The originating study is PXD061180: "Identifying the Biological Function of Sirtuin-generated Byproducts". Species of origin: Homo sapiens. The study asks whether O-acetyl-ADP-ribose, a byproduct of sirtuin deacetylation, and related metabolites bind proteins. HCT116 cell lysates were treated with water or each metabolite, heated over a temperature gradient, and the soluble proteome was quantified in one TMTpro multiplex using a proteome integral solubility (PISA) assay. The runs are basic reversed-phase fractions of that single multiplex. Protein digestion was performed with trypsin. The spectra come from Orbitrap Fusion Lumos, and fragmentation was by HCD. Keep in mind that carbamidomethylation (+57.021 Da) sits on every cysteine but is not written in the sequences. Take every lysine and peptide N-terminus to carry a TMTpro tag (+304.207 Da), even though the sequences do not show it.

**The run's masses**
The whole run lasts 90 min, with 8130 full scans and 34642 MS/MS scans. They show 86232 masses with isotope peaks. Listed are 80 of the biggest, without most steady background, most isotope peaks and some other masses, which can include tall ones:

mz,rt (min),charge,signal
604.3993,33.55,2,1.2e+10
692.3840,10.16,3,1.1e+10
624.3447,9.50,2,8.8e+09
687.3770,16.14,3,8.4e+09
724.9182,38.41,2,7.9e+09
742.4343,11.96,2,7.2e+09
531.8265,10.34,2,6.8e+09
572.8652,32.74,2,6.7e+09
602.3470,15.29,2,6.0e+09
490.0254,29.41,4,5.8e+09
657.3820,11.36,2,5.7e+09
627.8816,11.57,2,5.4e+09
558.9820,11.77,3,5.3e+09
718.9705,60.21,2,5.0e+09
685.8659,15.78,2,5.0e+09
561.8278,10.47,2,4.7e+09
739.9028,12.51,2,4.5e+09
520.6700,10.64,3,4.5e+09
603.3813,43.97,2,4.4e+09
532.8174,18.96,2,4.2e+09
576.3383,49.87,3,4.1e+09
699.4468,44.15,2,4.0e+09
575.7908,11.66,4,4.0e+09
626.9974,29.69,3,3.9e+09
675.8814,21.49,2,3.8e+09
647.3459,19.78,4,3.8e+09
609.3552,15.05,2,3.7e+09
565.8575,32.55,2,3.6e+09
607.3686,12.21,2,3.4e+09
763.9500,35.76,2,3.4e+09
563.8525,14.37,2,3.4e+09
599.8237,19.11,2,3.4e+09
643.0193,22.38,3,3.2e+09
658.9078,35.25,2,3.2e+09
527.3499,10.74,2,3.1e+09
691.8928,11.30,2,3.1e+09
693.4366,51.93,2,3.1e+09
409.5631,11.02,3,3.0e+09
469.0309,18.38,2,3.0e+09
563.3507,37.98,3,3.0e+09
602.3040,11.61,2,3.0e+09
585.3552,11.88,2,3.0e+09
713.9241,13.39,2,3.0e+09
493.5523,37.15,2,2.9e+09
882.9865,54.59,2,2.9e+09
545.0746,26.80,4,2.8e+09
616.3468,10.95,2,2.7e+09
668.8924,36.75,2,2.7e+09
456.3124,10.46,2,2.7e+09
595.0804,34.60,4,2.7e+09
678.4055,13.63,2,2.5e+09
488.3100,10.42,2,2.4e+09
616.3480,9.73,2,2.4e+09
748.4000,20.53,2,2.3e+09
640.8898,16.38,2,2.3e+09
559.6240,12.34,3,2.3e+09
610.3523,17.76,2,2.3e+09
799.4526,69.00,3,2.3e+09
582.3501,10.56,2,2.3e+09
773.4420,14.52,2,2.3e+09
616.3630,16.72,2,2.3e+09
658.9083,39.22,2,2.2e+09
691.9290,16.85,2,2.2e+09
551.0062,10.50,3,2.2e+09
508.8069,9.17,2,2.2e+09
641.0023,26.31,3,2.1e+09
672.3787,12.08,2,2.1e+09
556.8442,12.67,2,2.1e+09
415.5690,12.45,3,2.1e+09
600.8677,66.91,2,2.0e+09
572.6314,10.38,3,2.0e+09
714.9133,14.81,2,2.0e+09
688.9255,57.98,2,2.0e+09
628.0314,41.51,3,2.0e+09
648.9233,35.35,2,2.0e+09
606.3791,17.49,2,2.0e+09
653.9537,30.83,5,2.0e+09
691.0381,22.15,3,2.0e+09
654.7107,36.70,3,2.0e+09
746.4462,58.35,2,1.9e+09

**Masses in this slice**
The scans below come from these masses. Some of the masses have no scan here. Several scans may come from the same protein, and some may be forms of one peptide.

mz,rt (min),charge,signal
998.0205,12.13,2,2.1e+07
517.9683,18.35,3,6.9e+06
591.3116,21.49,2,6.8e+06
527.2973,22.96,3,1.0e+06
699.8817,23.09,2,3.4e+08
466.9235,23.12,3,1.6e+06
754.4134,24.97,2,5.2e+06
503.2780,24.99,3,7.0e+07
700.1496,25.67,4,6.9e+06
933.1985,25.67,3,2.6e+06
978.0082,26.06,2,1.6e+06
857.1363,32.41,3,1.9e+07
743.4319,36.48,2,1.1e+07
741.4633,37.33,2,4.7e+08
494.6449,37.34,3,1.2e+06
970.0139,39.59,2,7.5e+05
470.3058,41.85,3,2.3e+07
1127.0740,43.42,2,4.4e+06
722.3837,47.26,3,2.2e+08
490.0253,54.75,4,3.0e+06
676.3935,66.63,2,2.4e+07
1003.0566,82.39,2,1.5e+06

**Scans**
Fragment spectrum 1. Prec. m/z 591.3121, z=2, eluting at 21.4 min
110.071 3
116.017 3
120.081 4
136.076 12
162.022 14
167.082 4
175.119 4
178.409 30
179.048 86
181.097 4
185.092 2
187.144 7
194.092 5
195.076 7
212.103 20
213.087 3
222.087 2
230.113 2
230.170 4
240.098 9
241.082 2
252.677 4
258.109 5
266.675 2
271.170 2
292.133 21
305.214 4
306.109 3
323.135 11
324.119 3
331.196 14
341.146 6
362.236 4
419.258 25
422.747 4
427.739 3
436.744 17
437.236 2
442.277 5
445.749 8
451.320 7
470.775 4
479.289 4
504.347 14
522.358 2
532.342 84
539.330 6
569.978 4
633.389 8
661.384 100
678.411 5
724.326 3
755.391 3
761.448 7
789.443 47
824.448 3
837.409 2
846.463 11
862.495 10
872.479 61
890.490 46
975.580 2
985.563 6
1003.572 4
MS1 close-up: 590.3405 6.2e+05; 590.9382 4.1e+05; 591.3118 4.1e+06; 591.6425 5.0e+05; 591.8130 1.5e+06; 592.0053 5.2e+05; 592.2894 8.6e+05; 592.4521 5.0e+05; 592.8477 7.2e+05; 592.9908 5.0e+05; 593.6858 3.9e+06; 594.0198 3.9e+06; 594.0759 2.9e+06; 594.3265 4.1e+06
Peak annotations: 179.048 = y1 +C, 292.133 = y2 +I, 362.236 = b1 +G, 419.258 = b2 +G, 532.342 = b3 +I, 661.384 = b4 +E, 789.443 = b5 +Q, 890.490 = b6 +T, 1003.572 = b7 +I, 872.479 = b6-H2O, 985.563 = b7-H2O, 504.347 = a3, 633.389 = a4, 761.448 = a5, 862.495 = a6, 975.580 = a7, 212.103 = internal-QT-H2O, 230.113 = internal-QT, 240.098 = internal-EQ-H2O, 258.109 = internal-EQ, 305.214 = whole tag
Proposed sequence: GGIEQTIC
Estimated confidence: almost certain, 99%
Protein: Asparagine synthetase [glutamine-hydrolyzing] (ASNS, P08243)

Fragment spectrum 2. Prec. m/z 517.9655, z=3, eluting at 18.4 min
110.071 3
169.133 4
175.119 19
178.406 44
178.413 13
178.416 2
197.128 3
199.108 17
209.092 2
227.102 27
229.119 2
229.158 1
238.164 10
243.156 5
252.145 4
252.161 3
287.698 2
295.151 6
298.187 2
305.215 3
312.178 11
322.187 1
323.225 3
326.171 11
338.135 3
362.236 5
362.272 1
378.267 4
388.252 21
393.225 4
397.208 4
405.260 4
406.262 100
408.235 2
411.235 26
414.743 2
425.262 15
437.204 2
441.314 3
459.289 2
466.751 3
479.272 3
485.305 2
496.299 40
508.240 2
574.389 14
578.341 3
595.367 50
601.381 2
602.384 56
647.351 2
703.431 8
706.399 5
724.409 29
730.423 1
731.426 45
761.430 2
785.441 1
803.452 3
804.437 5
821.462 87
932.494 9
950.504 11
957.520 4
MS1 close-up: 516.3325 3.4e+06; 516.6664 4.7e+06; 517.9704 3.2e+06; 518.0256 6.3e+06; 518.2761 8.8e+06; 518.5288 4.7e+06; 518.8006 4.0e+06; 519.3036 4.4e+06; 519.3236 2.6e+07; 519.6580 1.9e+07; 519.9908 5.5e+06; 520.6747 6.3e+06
Peak annotations: 175.119 = y1 +R, 312.178 = y2 +H, 425.262 = y3 +I, 496.299 = y4 +A, 595.367 = y5 +V, 298.187 = y5(2+), 724.409 = y6 +E, 821.462 = y7 +P, 411.235 = y7(2+), 950.504 = y8 +E, 406.262 = b1 +T, 602.384 = b3 +PV, 731.426 = b4 +E, 957.520 = b6 +PE, 295.151 = y2-NH3, 408.235 = y3-NH3, 479.272 = y4-NH3, 578.341 = y5-NH3, 706.399 = y6-H2O, 803.452 = y7-H2O, 804.437 = y7-NH3, 932.494 = y8-H2O, 466.751 = y8-H2O(2+), 485.305 = b2-H2O, 378.267 = a1, 574.389 = a3, 703.431 = a4, 169.133 = internal-PV-CO, 197.128 = internal-PV, 199.108 = internal-EP-CO, 209.092 = internal-EP-H2O, 227.102 = internal-EP, 229.119 = internal-VE, 322.187 = internal-AIH, 326.171 = internal-PVE, 397.208 = internal-PEVA, 647.351 = internal-PEVAIH, 110.071 = H immonium, 305.215 = whole tag
Proposed sequence: TPVEPEVAIHR
Estimated confidence: almost certain, 99%
Protein: Small ribosomal subunit protein uS10 (RPS20, P60866)

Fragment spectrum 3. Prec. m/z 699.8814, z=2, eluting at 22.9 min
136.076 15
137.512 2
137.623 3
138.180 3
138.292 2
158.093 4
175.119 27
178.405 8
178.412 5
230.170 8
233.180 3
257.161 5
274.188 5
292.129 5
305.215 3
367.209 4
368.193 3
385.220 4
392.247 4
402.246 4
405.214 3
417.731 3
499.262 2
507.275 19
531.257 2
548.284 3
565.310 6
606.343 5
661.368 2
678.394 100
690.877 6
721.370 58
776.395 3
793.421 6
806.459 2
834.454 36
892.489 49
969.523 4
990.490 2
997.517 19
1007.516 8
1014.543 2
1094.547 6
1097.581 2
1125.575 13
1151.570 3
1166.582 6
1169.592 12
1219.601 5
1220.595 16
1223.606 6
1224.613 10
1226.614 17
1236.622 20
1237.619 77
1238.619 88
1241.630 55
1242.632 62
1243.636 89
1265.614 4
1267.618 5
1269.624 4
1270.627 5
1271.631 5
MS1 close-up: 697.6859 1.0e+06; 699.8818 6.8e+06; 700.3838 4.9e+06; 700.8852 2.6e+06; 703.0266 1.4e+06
Peak annotations: 175.119 = y1 +R, 274.188 = y2 +V, 402.246 = y3 +Q, 565.310 = y4 +Y, 678.394 = y5 +L, 793.421 = y6 +D, 892.489 = y7 +V, 1007.516 = y8 +D, 392.247 = b1 +S, 507.275 = b2 +D, 606.343 = b3 +V, 721.370 = b4 +D, 834.454 = b5 +L, 997.517 = b6 +Y, 1125.575 = b7 +Q, 158.093 = y1-NH3, 257.161 = y2-NH3, 385.220 = y3-NH3, 548.284 = y4-NH3, 661.368 = y5-NH3, 776.395 = y6-NH3, 990.490 = y8-NH3, 806.459 = a5, 969.523 = a6, 1097.581 = a7, 690.877 = p-H2O(2+), 292.129 = internal-YQ, 405.214 = internal-LYQ, 136.076 = Y immonium, 305.215 = whole tag
Proposed sequence: SDVDLYQVR
Estimated confidence: almost certain, 99%
Protein: 26S proteasome non-ATPase regulatory subunit 9 (PSMD9, O00233)

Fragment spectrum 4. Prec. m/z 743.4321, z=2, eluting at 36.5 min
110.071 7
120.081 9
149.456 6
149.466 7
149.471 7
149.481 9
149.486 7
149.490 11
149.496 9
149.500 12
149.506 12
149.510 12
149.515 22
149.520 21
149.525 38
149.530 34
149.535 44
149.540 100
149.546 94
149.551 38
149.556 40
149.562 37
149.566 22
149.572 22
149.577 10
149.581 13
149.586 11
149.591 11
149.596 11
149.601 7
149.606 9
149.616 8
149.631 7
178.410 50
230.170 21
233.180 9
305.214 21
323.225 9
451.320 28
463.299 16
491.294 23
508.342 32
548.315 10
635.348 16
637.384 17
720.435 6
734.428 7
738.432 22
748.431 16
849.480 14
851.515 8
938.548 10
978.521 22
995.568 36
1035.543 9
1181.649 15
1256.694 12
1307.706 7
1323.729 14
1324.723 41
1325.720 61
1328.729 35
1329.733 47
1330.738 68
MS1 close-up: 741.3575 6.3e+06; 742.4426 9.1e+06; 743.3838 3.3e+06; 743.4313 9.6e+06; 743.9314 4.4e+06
Peak annotations: 451.320 = y1 +K, 508.342 = y2 +G, 637.384 = y3 +E, 738.432 = y4 +T, 851.515 = y5 +L, 938.548 = y6 +S, 995.568 = y7 +G, 491.294 = b1 +W, 548.315 = b2 +G, 635.348 = b3 +S, 748.431 = b4 +L, 849.480 = b5 +T, 978.521 = b6 +E, 1035.543 = b7 +G, 463.299 = a1, 720.435 = a4, 734.428 = p-H2O(2+), 305.214 = whole tag
Proposed sequence: WGSLTEGK
Estimated confidence: almost certain, 99%
Protein: Triple functional domain protein (TRIO, O75962)

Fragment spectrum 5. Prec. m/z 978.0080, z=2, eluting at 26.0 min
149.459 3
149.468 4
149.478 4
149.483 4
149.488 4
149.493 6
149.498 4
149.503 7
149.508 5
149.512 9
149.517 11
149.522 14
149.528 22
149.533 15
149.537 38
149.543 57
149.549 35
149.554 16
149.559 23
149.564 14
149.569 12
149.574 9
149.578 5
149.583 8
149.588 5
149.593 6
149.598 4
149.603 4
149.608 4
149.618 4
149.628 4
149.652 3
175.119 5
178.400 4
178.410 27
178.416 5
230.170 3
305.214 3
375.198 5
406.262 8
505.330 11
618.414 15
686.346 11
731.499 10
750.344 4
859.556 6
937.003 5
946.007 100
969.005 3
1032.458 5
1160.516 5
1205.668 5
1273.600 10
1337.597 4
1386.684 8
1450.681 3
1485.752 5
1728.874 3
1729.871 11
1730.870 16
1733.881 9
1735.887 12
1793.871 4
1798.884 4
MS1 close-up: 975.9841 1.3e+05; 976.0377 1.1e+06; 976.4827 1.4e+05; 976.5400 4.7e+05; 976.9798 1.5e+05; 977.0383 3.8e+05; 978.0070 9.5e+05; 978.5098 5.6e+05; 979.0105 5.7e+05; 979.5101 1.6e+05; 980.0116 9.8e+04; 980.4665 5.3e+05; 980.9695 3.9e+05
Peak annotations: 175.119 = y1 +R, 375.198 = y3 +AE, 750.344 = y6 +M[+15.9949]VE, 1337.597 = y12, 1450.681 = y13 +I, 406.262 = b1 +T, 505.330 = b2 +V, 618.414 = b3 +I, 731.499 = b4 +L, 859.556 = b5 +Q, 1205.668 = b9, 686.346 = y6-CH4SO, 1032.458 = y10-CH4SO, 1160.516 = y11-CH4SO, 1273.600 = y12-CH4SO, 1386.684 = y13-CH4SO, 1485.752 = y14-CH4SO, 946.007 = p-CH4SO(2+), 969.005 = p-H2O(2+), 305.214 = whole tag
Proposed sequence: TVILQSGSDM[+15.9949]VEAER
Estimated confidence: highly likely, 90%
Protein: Complement C3 (C3, Q2UVX4, Bos taurus), a common contaminant

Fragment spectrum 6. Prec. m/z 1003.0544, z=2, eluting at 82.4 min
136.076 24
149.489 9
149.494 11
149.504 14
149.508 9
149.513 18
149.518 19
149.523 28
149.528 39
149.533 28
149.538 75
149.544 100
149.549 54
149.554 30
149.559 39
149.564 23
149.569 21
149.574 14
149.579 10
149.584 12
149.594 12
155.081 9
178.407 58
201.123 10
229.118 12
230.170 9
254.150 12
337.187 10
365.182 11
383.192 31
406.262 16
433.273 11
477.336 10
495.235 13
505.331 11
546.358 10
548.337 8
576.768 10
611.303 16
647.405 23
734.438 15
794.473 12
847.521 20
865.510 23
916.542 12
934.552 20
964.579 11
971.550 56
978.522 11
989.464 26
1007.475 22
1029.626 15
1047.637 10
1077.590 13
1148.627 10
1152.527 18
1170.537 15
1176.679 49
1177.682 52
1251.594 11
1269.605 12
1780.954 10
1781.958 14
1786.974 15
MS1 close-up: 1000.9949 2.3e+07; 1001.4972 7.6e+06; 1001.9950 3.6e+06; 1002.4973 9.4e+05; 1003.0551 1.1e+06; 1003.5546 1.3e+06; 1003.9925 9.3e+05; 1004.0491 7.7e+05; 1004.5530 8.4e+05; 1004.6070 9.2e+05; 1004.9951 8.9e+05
Peak annotations: 433.273 = b1 +Q, 546.358 = b2 +I, 647.405 = b3 +T, 734.438 = b4 +S, 847.521 = b5 +I, 934.552 = b6 +S, 1047.637 = b7 +I, 1176.679 = b8 +E, 1786.974 = b14, 201.123 = y2-H2O, 916.542 = b6-H2O, 1029.626 = b7-H2O, 1177.682 = b8 M+1
Proposed sequence: QITSISIEPGVEVEVT
Estimated confidence: almost certain, 99%
Protein: Small ribosomal subunit protein uS10 (RPS20, P60866)

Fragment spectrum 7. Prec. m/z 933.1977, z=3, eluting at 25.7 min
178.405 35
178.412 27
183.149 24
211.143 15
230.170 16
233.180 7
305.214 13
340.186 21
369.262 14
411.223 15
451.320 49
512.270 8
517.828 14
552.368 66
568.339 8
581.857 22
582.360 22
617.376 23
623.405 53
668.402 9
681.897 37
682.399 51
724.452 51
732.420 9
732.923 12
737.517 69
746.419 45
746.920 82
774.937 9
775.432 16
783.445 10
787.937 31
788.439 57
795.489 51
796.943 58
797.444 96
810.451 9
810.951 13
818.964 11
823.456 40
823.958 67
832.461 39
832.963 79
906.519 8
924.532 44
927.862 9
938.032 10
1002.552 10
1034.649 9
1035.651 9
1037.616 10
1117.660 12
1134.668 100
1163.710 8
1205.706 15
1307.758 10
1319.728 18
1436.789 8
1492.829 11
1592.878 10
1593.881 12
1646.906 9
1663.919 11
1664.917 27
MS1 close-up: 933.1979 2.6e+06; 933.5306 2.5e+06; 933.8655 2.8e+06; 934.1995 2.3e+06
Peak annotations: 451.320 = y1 +K, 552.368 = y2 +T, 623.405 = y3 +A, 724.452 = y4 +T, 795.489 = y5 +A, 924.532 = y6 +E, 1037.616 = y7 +I, 1134.668 = y8 +P, 1205.706 = y9 +A, 737.517 = b1 +K, 369.262 = b1(2+), 1034.649 = b4 +PAE, 517.828 = b4(2+), 581.857 = b5(2+) +Q, 617.376 = b6(2+) +A, 681.897 = b7(2+) +E, 746.419 = b8(2+) +E, 1592.878 = b9 +T, 796.943 = b9(2+), 1663.919 = b10 +A, 832.461 = b10(2+), 906.519 = y6-H2O, 787.937 = b9-H2O(2+), 823.456 = b10-H2O(2+), 183.149 = internal-PI-CO, 211.143 = internal-PI, 340.186 = internal-PIE, 411.223 = internal-APIE, 512.270 = internal-PIEAT, 305.214 = whole tag, 582.360 = b5(2+) M+1, 682.399 = b7(2+) M+1, 788.439 = b9-H2O(2+) M+1, 797.444 = b9(2+) M+1, 823.958 = b10-H2O(2+) M+1, 1035.651 = b4 M+1, 1593.881 = b9 M+1
Proposed sequence: KPAEQAEETAPIEATATK
Estimated confidence: almost certain, 99%
Protein: Mitochondrial intermembrane space import and assembly protein 40 (CHCHD4, Q8N4Q1)

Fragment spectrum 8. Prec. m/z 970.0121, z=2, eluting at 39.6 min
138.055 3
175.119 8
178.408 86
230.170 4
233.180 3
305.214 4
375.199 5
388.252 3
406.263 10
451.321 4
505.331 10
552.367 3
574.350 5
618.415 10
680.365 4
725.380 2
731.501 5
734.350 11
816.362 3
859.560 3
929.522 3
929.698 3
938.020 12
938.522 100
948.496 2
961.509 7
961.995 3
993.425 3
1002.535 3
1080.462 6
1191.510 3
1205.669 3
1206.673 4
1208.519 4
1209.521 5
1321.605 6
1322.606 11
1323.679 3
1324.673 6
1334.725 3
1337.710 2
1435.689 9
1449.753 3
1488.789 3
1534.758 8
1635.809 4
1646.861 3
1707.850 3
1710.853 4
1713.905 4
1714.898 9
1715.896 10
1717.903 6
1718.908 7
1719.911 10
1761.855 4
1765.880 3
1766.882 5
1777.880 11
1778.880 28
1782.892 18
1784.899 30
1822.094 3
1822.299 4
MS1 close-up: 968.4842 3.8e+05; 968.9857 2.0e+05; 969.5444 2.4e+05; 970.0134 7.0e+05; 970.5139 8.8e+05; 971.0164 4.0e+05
Relative to scan 5, the neutral mass is about 15.99 Da lighter. Shared peaks include that scan's b1, b2, b3, b4, b5, b9, y1 and y3. Moved by the same mass: scan 5's y6 to 734.350, y12 to 1321.605.
Peak annotations: 175.119 = y1 +R, 375.199 = y3 +AE, 734.350 = y6 +MVE, 993.425 = y9 +GSD, 1080.462 = y10 +S, 1208.519 = y11 +Q, 1321.605 = y12 +L, 406.263 = b1 +T, 505.331 = b2 +V, 618.415 = b3 +I, 731.501 = b4 +L, 859.560 = b5 +Q, 1205.669 = b9, 305.214 = whole tag, 1206.673 = b9 M+1, 1209.521 = y11 M+1
Proposed sequence: TVILQSGSDMVEAER
Estimated confidence: almost certain, 99%
Protein: Complement C3 (C3, Q2UVX4, Bos taurus), a common contaminant

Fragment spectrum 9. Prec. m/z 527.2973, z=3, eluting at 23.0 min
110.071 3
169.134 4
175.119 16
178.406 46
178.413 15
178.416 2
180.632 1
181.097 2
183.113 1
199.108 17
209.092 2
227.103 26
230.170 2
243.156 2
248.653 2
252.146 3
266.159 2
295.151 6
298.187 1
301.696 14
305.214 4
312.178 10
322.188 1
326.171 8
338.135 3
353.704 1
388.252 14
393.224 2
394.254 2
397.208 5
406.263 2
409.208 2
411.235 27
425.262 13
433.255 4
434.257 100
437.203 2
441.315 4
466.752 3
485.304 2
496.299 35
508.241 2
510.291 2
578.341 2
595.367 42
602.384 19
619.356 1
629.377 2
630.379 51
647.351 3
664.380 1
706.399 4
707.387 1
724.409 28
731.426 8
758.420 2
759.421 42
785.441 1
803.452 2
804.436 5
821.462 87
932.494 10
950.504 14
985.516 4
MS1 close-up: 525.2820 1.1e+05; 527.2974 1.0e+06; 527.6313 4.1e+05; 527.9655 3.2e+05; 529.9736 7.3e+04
Relative to scan 2, this peptide measures about 28.00 Da heavier. Shared peaks include that scan's y3, y4, y5, y5(2+), y6, y7, y7(2+) and y8. Shifted by that mass: scan 2's b1 to 434.257, b3 to 630.379, b4 to 759.421, b6 to 985.516.
Peak annotations: 175.119 = y1 +R, 312.178 = y2 +H, 425.262 = y3 +I, 496.299 = y4 +A, 248.653 = y4(2+), 595.367 = y5 +V, 298.187 = y5(2+), 724.409 = y6 +E, 821.462 = y7 +P, 411.235 = y7(2+), 950.504 = y8 +E, 434.257 = b1 +T[+27.9949], 630.379 = b3 +PV, 759.421 = b4 +E, 985.516 = b6 +PE, 295.151 = y2-NH3, 578.341 = y5-NH3, 706.399 = y6-H2O, 707.387 = y6-NH3, 353.704 = y6-H2O(2+), 803.452 = y7-H2O, 804.436 = y7-NH3, 932.494 = y8-H2O, 466.752 = y8-H2O(2+), 406.263 = a1, 602.384 = a3, 731.426 = a4, 199.108 = internal-EP-CO, 209.092 = internal-EP-H2O, 227.103 = internal-EP, 322.188 = internal-AIH, 326.171 = internal-PVE, 397.208 = internal-PEVA, 510.291 = internal-PEVAI, 647.351 = internal-PEVAIH, 110.071 = H immonium, 305.214 = whole tag
Proposed sequence: T[+27.9949]PVEPEVAIHR
Estimated confidence: highly likely, 85%
Protein: Small ribosomal subunit protein uS10 (RPS20, P60866)

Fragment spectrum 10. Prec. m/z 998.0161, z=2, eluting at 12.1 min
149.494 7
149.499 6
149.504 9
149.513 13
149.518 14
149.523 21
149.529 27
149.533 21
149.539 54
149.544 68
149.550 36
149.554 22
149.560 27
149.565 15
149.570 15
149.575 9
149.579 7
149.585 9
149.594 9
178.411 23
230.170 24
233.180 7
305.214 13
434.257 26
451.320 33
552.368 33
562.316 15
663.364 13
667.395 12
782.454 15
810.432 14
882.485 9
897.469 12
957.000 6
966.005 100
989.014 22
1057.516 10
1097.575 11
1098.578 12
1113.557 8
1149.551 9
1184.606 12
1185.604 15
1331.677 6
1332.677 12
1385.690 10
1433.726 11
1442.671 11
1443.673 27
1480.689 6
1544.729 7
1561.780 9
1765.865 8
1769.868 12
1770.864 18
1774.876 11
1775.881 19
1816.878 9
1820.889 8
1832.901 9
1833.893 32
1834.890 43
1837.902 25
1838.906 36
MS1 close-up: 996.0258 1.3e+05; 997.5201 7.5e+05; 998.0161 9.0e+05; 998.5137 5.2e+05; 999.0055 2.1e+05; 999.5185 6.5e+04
Peak annotations: 451.320 = y1 +K, 552.368 = y2 +T, 667.395 = y3 +D, 1098.578 = y8, 1185.604 = y9 +S, 1332.677 = y10 +F, 1433.726 = y11 +T, 1561.780 = y12 +Q, 434.257 = b1 +E, 562.316 = b2 +Q, 663.364 = b3 +T, 810.432 = b4 +F, 897.469 = b5 +S, 1443.673 = b11, 1544.729 = b12 +T, 989.014 = p-H2O(2+), 305.214 = whole tag
Proposed sequence: EQTFSGGTSQ[+0.9840]DTK
Estimated confidence: less likely, 20%
Not ruled out: EQTFSGGTSQDTK picked at isotope +1 - less likely, 10%
Protein: Thyroid hormone receptor-associated protein 3 (THRAP3, Q9Y2W1), if the peptide is right

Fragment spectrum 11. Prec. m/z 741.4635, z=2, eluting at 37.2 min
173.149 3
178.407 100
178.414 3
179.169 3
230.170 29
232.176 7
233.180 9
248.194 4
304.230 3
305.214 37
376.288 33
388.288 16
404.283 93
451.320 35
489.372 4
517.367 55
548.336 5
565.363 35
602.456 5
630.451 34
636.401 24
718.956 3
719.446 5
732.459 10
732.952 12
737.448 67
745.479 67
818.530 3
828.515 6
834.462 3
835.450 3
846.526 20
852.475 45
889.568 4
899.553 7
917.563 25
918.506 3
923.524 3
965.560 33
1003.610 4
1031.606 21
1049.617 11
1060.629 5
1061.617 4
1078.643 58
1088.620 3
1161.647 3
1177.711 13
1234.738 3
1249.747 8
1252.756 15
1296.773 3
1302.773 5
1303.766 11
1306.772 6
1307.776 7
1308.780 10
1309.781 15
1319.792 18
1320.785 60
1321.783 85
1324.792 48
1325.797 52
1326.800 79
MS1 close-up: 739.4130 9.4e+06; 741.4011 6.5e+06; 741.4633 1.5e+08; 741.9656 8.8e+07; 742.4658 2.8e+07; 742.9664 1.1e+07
Peak annotations: 451.320 = y1 +K, 565.363 = y2 +N, 636.401 = y3 +A, 737.448 = y4 +T, 852.475 = y5 +D, 965.560 = y6 +L, 1078.643 = y7 +L, 404.283 = b1 +V, 517.367 = b2 +L, 630.451 = b3 +L, 745.479 = b4 +D, 846.526 = b5 +T, 917.563 = b6 +A, 1031.606 = b7 +N, 548.336 = y2-NH3, 834.462 = y5-H2O, 835.450 = y5-NH3, 1060.629 = y7-H2O, 1061.617 = y7-NH3, 828.515 = b5-H2O, 899.553 = b6-H2O, 376.288 = a1, 489.372 = a2, 602.456 = a3, 818.530 = a5, 889.568 = a6, 1003.610 = a7, 732.459 = p-H2O(2+), 732.952 = p-NH3(2+), 305.214 = whole tag
Proposed sequence: VLLDTANK
Estimated confidence: almost certain, 99%
Protein: Asparagine synthetase [glutamine-hydrolyzing] (ASNS, P08243)

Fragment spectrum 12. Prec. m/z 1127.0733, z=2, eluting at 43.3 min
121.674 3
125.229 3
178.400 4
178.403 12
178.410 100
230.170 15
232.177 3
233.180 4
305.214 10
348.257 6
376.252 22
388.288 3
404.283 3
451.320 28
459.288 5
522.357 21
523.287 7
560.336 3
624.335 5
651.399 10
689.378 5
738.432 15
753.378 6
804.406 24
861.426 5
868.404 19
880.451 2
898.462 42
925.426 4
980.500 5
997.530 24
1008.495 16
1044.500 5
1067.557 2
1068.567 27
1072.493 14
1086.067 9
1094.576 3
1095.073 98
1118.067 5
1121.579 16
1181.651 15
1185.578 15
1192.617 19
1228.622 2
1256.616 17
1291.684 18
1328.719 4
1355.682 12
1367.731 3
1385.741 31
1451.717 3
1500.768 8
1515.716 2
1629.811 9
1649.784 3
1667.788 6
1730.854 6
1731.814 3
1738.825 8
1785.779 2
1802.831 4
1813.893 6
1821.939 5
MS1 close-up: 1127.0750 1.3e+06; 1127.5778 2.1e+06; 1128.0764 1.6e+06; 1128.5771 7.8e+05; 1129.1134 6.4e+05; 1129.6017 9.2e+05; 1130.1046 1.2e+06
Peak annotations: 451.320 = y1 +K, 522.357 = y2 +A, 651.399 = y3 +E, 738.432 = y4 +S, 898.462 = y5 +C, 997.530 = y6 +V, 1068.567 = y7 +A, 1181.651 = y8 +L, 1328.719 = y9 +F, 1385.741 = y10 +G, 1500.768 = y11 +D, 1629.811 = y12 +E, 1730.854 = y13 +T, 376.252 = b1 +A, 523.287 = b2 +M[+15.9949], 624.335 = b3 +T, 753.378 = b4 +E, 868.404 = b5 +D, 925.426 = b6 +G, 1072.493 = b7 +F, 1185.578 = b8 +L, 1256.616 = b9 +A, 1355.682 = b10 +V, 1515.716 = b11 +C, 1802.831 = b14 +SEA, 880.451 = y5-H2O, 980.500 = y6-NH3, 1367.731 = y10-H2O, 1813.893 = y14-CH4SO, 459.288 = b2-CH4SO, 560.336 = b3-CH4SO, 689.378 = b4-CH4SO, 804.406 = b5-CH4SO, 861.426 = b6-CH4SO, 1008.495 = b7-CH4SO, 1121.579 = b8-CH4SO, 1192.617 = b9-CH4SO, 1291.684 = b10-CH4SO, 1451.717 = b11-CH4SO, 1667.788 = b13-CH4SO, 1738.825 = b14-CH4SO, 348.257 = a1, 1044.500 = a7, 1228.622 = a9, 1095.073 = p-CH4SO(2+), 1118.067 = p-H2O(2+), 305.214 = whole tag
Proposed sequence: AM[+15.9949]TEDGFLAVCSEAK
Estimated confidence: almost certain, 99%
Protein: Asparagine synthetase [glutamine-hydrolyzing] (ASNS, P08243)

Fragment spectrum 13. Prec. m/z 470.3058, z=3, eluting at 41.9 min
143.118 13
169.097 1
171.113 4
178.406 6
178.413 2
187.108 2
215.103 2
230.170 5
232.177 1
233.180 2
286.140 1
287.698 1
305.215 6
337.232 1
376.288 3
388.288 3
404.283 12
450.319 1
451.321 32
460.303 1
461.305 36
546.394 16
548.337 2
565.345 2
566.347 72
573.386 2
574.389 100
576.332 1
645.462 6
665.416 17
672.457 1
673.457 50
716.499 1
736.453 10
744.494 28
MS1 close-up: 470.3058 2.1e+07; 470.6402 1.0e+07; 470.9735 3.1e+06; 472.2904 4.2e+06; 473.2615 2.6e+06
Peak annotations: 451.321 = y1 +K, 566.347 = y2 +D, 665.416 = y3 +V, 736.453 = y4 +A, 404.283 = b1 +V, 461.305 = b2 +G, 574.389 = b3 +L, 673.457 = b4 +V, 744.494 = b5 +A, 548.337 = y2-H2O, 376.288 = a1, 546.394 = a3, 645.462 = a4, 716.499 = a5, 143.118 = internal-GL-CO, 171.113 = internal-GL, 187.108 = internal-VD-CO, 215.103 = internal-VD, 286.140 = internal-AVD, 305.215 = whole tag
Proposed sequence: VGLVAVDK
Estimated confidence: more likely than not, 65%
Not ruled out: VGIVAVDK - less likely, 30%
Protein: Complement C3 (C3, Q2UVX4, Bos taurus), a common contaminant

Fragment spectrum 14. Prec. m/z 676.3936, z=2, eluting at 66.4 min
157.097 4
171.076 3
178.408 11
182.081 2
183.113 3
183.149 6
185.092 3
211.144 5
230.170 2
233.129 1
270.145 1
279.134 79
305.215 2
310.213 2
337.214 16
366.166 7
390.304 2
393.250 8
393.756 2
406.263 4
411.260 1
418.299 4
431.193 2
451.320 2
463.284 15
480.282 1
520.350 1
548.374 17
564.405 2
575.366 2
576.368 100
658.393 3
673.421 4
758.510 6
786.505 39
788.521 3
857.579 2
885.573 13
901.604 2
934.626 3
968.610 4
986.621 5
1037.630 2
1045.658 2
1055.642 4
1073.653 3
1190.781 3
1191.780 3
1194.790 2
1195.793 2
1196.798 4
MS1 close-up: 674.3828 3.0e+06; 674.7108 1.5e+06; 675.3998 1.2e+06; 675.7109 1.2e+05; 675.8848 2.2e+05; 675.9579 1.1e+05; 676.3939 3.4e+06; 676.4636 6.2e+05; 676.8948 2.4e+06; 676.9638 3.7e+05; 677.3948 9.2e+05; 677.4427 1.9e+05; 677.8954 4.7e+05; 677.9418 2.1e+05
Peak annotations: 182.081 = y1 +Y, 279.134 = y2 +P, 366.166 = y3 +S, 406.263 = b1 +T, 463.284 = b2 +G, 576.368 = b3 +I, 673.421 = b4 +P, 786.505 = b5 +I, 885.573 = b6 +V, 986.621 = b7 +T, 1073.653 = b8 +S, 968.610 = b7-H2O, 1055.642 = b8-H2O, 548.374 = a3, 758.510 = a5, 857.579 = a6, 1045.658 = a8, 157.097 = internal-SP-CO, 183.149 = internal-IP-CO, 185.092 = internal-SP, 211.144 = internal-IP, 310.213 = internal-PIV, 411.260 = internal-PIVT, 305.215 = whole tag
Proposed sequence: TGIPIVTSPY
Estimated confidence: almost certain, 99%
Protein: Complement C3 (C3, Q2UVX4, Bos taurus), a common contaminant

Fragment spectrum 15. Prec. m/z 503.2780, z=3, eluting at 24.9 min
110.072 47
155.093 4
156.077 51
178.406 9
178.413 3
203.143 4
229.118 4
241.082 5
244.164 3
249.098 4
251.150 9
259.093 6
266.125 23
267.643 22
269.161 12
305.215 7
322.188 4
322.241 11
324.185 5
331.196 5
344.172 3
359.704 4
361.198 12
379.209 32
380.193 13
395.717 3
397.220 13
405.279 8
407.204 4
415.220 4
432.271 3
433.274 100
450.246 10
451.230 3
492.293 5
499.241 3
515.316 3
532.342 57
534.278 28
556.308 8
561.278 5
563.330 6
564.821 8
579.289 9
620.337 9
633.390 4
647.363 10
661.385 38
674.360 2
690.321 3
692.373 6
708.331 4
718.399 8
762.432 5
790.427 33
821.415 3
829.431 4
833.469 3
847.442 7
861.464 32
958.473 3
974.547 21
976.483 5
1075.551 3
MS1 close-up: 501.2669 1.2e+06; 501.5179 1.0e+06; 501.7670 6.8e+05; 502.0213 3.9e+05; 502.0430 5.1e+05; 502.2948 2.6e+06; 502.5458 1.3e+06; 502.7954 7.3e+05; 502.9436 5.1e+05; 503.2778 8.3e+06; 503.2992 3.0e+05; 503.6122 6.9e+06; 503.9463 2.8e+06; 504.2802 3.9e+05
Peak annotations: 156.077 = y1 +H, 269.161 = y2 +L, 397.220 = y3 +Q, 534.278 = y4 +H, 267.643 = y4(2+), 647.363 = y5 +L, 324.185 = y5(2+), 718.399 = y6 +A, 359.704 = y6(2+), 847.442 = y7 +E, 976.483 = y8 +E, 1075.551 = y9 +V, 433.274 = b1 +Q, 532.342 = b2 +V, 661.385 = b3 +E, 790.427 = b4 +E, 861.464 = b5 +A, 974.547 = b6 +L, 556.308 = b7(2+) +H, 620.337 = b8(2+) +Q, 251.150 = y2-H2O, 379.209 = y3-H2O, 380.193 = y3-NH3, 829.431 = y7-H2O, 415.220 = y7-H2O(2+), 958.473 = y8-H2O, 515.316 = b2-NH3, 405.279 = a1, 633.390 = a3, 762.432 = a4, 833.469 = a5, 229.118 = internal-VE, 241.082 = internal-EE-H2O, 259.093 = internal-EE, 266.125 = internal-HQ, 322.188 = internal-ALH, 450.246 = internal-ALHQ, 451.230 = internal-EALH, 492.293 = internal-LHQL, 110.072 = H immonium, 305.215 = whole tag
Proposed sequence: QVEEALHQLH
Estimated confidence: almost certain, 99%
Protein: 26S proteasome non-ATPase regulatory subunit 9 (PSMD9, O00233)

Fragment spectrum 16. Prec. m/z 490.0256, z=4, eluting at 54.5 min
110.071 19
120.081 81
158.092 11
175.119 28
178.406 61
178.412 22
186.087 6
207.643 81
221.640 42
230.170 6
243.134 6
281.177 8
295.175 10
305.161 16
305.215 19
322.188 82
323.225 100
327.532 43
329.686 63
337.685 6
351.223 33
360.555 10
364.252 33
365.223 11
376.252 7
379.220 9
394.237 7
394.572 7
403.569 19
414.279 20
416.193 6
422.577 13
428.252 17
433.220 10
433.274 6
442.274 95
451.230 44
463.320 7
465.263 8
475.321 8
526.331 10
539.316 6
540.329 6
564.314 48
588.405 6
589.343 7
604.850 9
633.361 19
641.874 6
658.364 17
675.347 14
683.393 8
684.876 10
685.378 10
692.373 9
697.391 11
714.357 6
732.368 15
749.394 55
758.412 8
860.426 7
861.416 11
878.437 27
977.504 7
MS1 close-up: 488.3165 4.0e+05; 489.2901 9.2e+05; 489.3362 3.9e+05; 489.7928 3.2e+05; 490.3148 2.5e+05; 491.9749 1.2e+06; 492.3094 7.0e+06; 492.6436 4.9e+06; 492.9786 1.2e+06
Peak annotations: none made
Proposed sequence: no reliable match

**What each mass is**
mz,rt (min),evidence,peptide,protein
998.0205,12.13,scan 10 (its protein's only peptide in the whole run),EQTFSGGTSQ[+0.9840]DTK (only a guess),"THRAP3, if the peptide is right (rests on one peptide)"
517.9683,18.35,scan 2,TPVEPEVAIHR,RPS20
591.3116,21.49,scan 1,GGIEQTIC,ASNS
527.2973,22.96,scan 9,T[+27.9949]PVEPEVAIHR,RPS20
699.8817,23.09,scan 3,SDVDLYQVR,PSMD9
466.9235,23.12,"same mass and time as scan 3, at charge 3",SDVDLYQVR,PSMD9
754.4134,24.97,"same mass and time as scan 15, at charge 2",QVEEALHQLH,PSMD9
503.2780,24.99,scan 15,QVEEALHQLH,PSMD9
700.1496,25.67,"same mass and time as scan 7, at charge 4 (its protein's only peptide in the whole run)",KPAEQAEETAPIEATATK,CHCHD4 (rests on one peptide)
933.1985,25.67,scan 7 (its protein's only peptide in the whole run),KPAEQAEETAPIEATATK,CHCHD4 (rests on one peptide)
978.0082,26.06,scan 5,TVILQSGSDM[+15.9949]VEAER,"C3 of Bos taurus, a contaminant"
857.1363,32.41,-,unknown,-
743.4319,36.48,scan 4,WGSLTEGK,TRIO
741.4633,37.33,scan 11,VLLDTANK,ASNS
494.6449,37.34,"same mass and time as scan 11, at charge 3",VLLDTANK,ASNS
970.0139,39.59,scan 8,TVILQSGSDMVEAER,"C3 of Bos taurus, a contaminant"
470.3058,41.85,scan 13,VGLVAVDK (I or L uncertain),"C3 of Bos taurus, a contaminant"
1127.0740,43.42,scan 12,AM[+15.9949]TEDGFLAVCSEAK,ASNS
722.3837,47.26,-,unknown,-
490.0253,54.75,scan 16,unknown,-
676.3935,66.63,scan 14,TGIPIVTSPY,"C3 of Bos taurus, a contaminant"
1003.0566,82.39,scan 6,QITSISIEPGVEVEVT,RPS20

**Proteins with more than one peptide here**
- Scans 1, 11 and 12: 3 peptides of Asparagine synthetase [glutamine-hydrolyzing] (ASNS, P08243). These scans cover residues 108-115, 124-131 and 148-162 of its 561 residues.
- Scans 2, 6 and 9: 2 peptides of Small ribosomal subunit protein uS10 (RPS20, P60866). These scans cover residues 9-19 and 100-115 of its 119 residues.
- Scans 3 and 15: 2 peptides of 26S proteasome non-ATPase regulatory subunit 9 (PSMD9, O00233). These scans cover residues 65-73 and 92-101 of its 223 residues.
- Scans 5, 8, 13 and 14: 3 peptides of Complement C3 (C3, Q2UVX4, Bos taurus), a common contaminant. These scans cover residues 328-352 and 591-598 of its 1661 residues.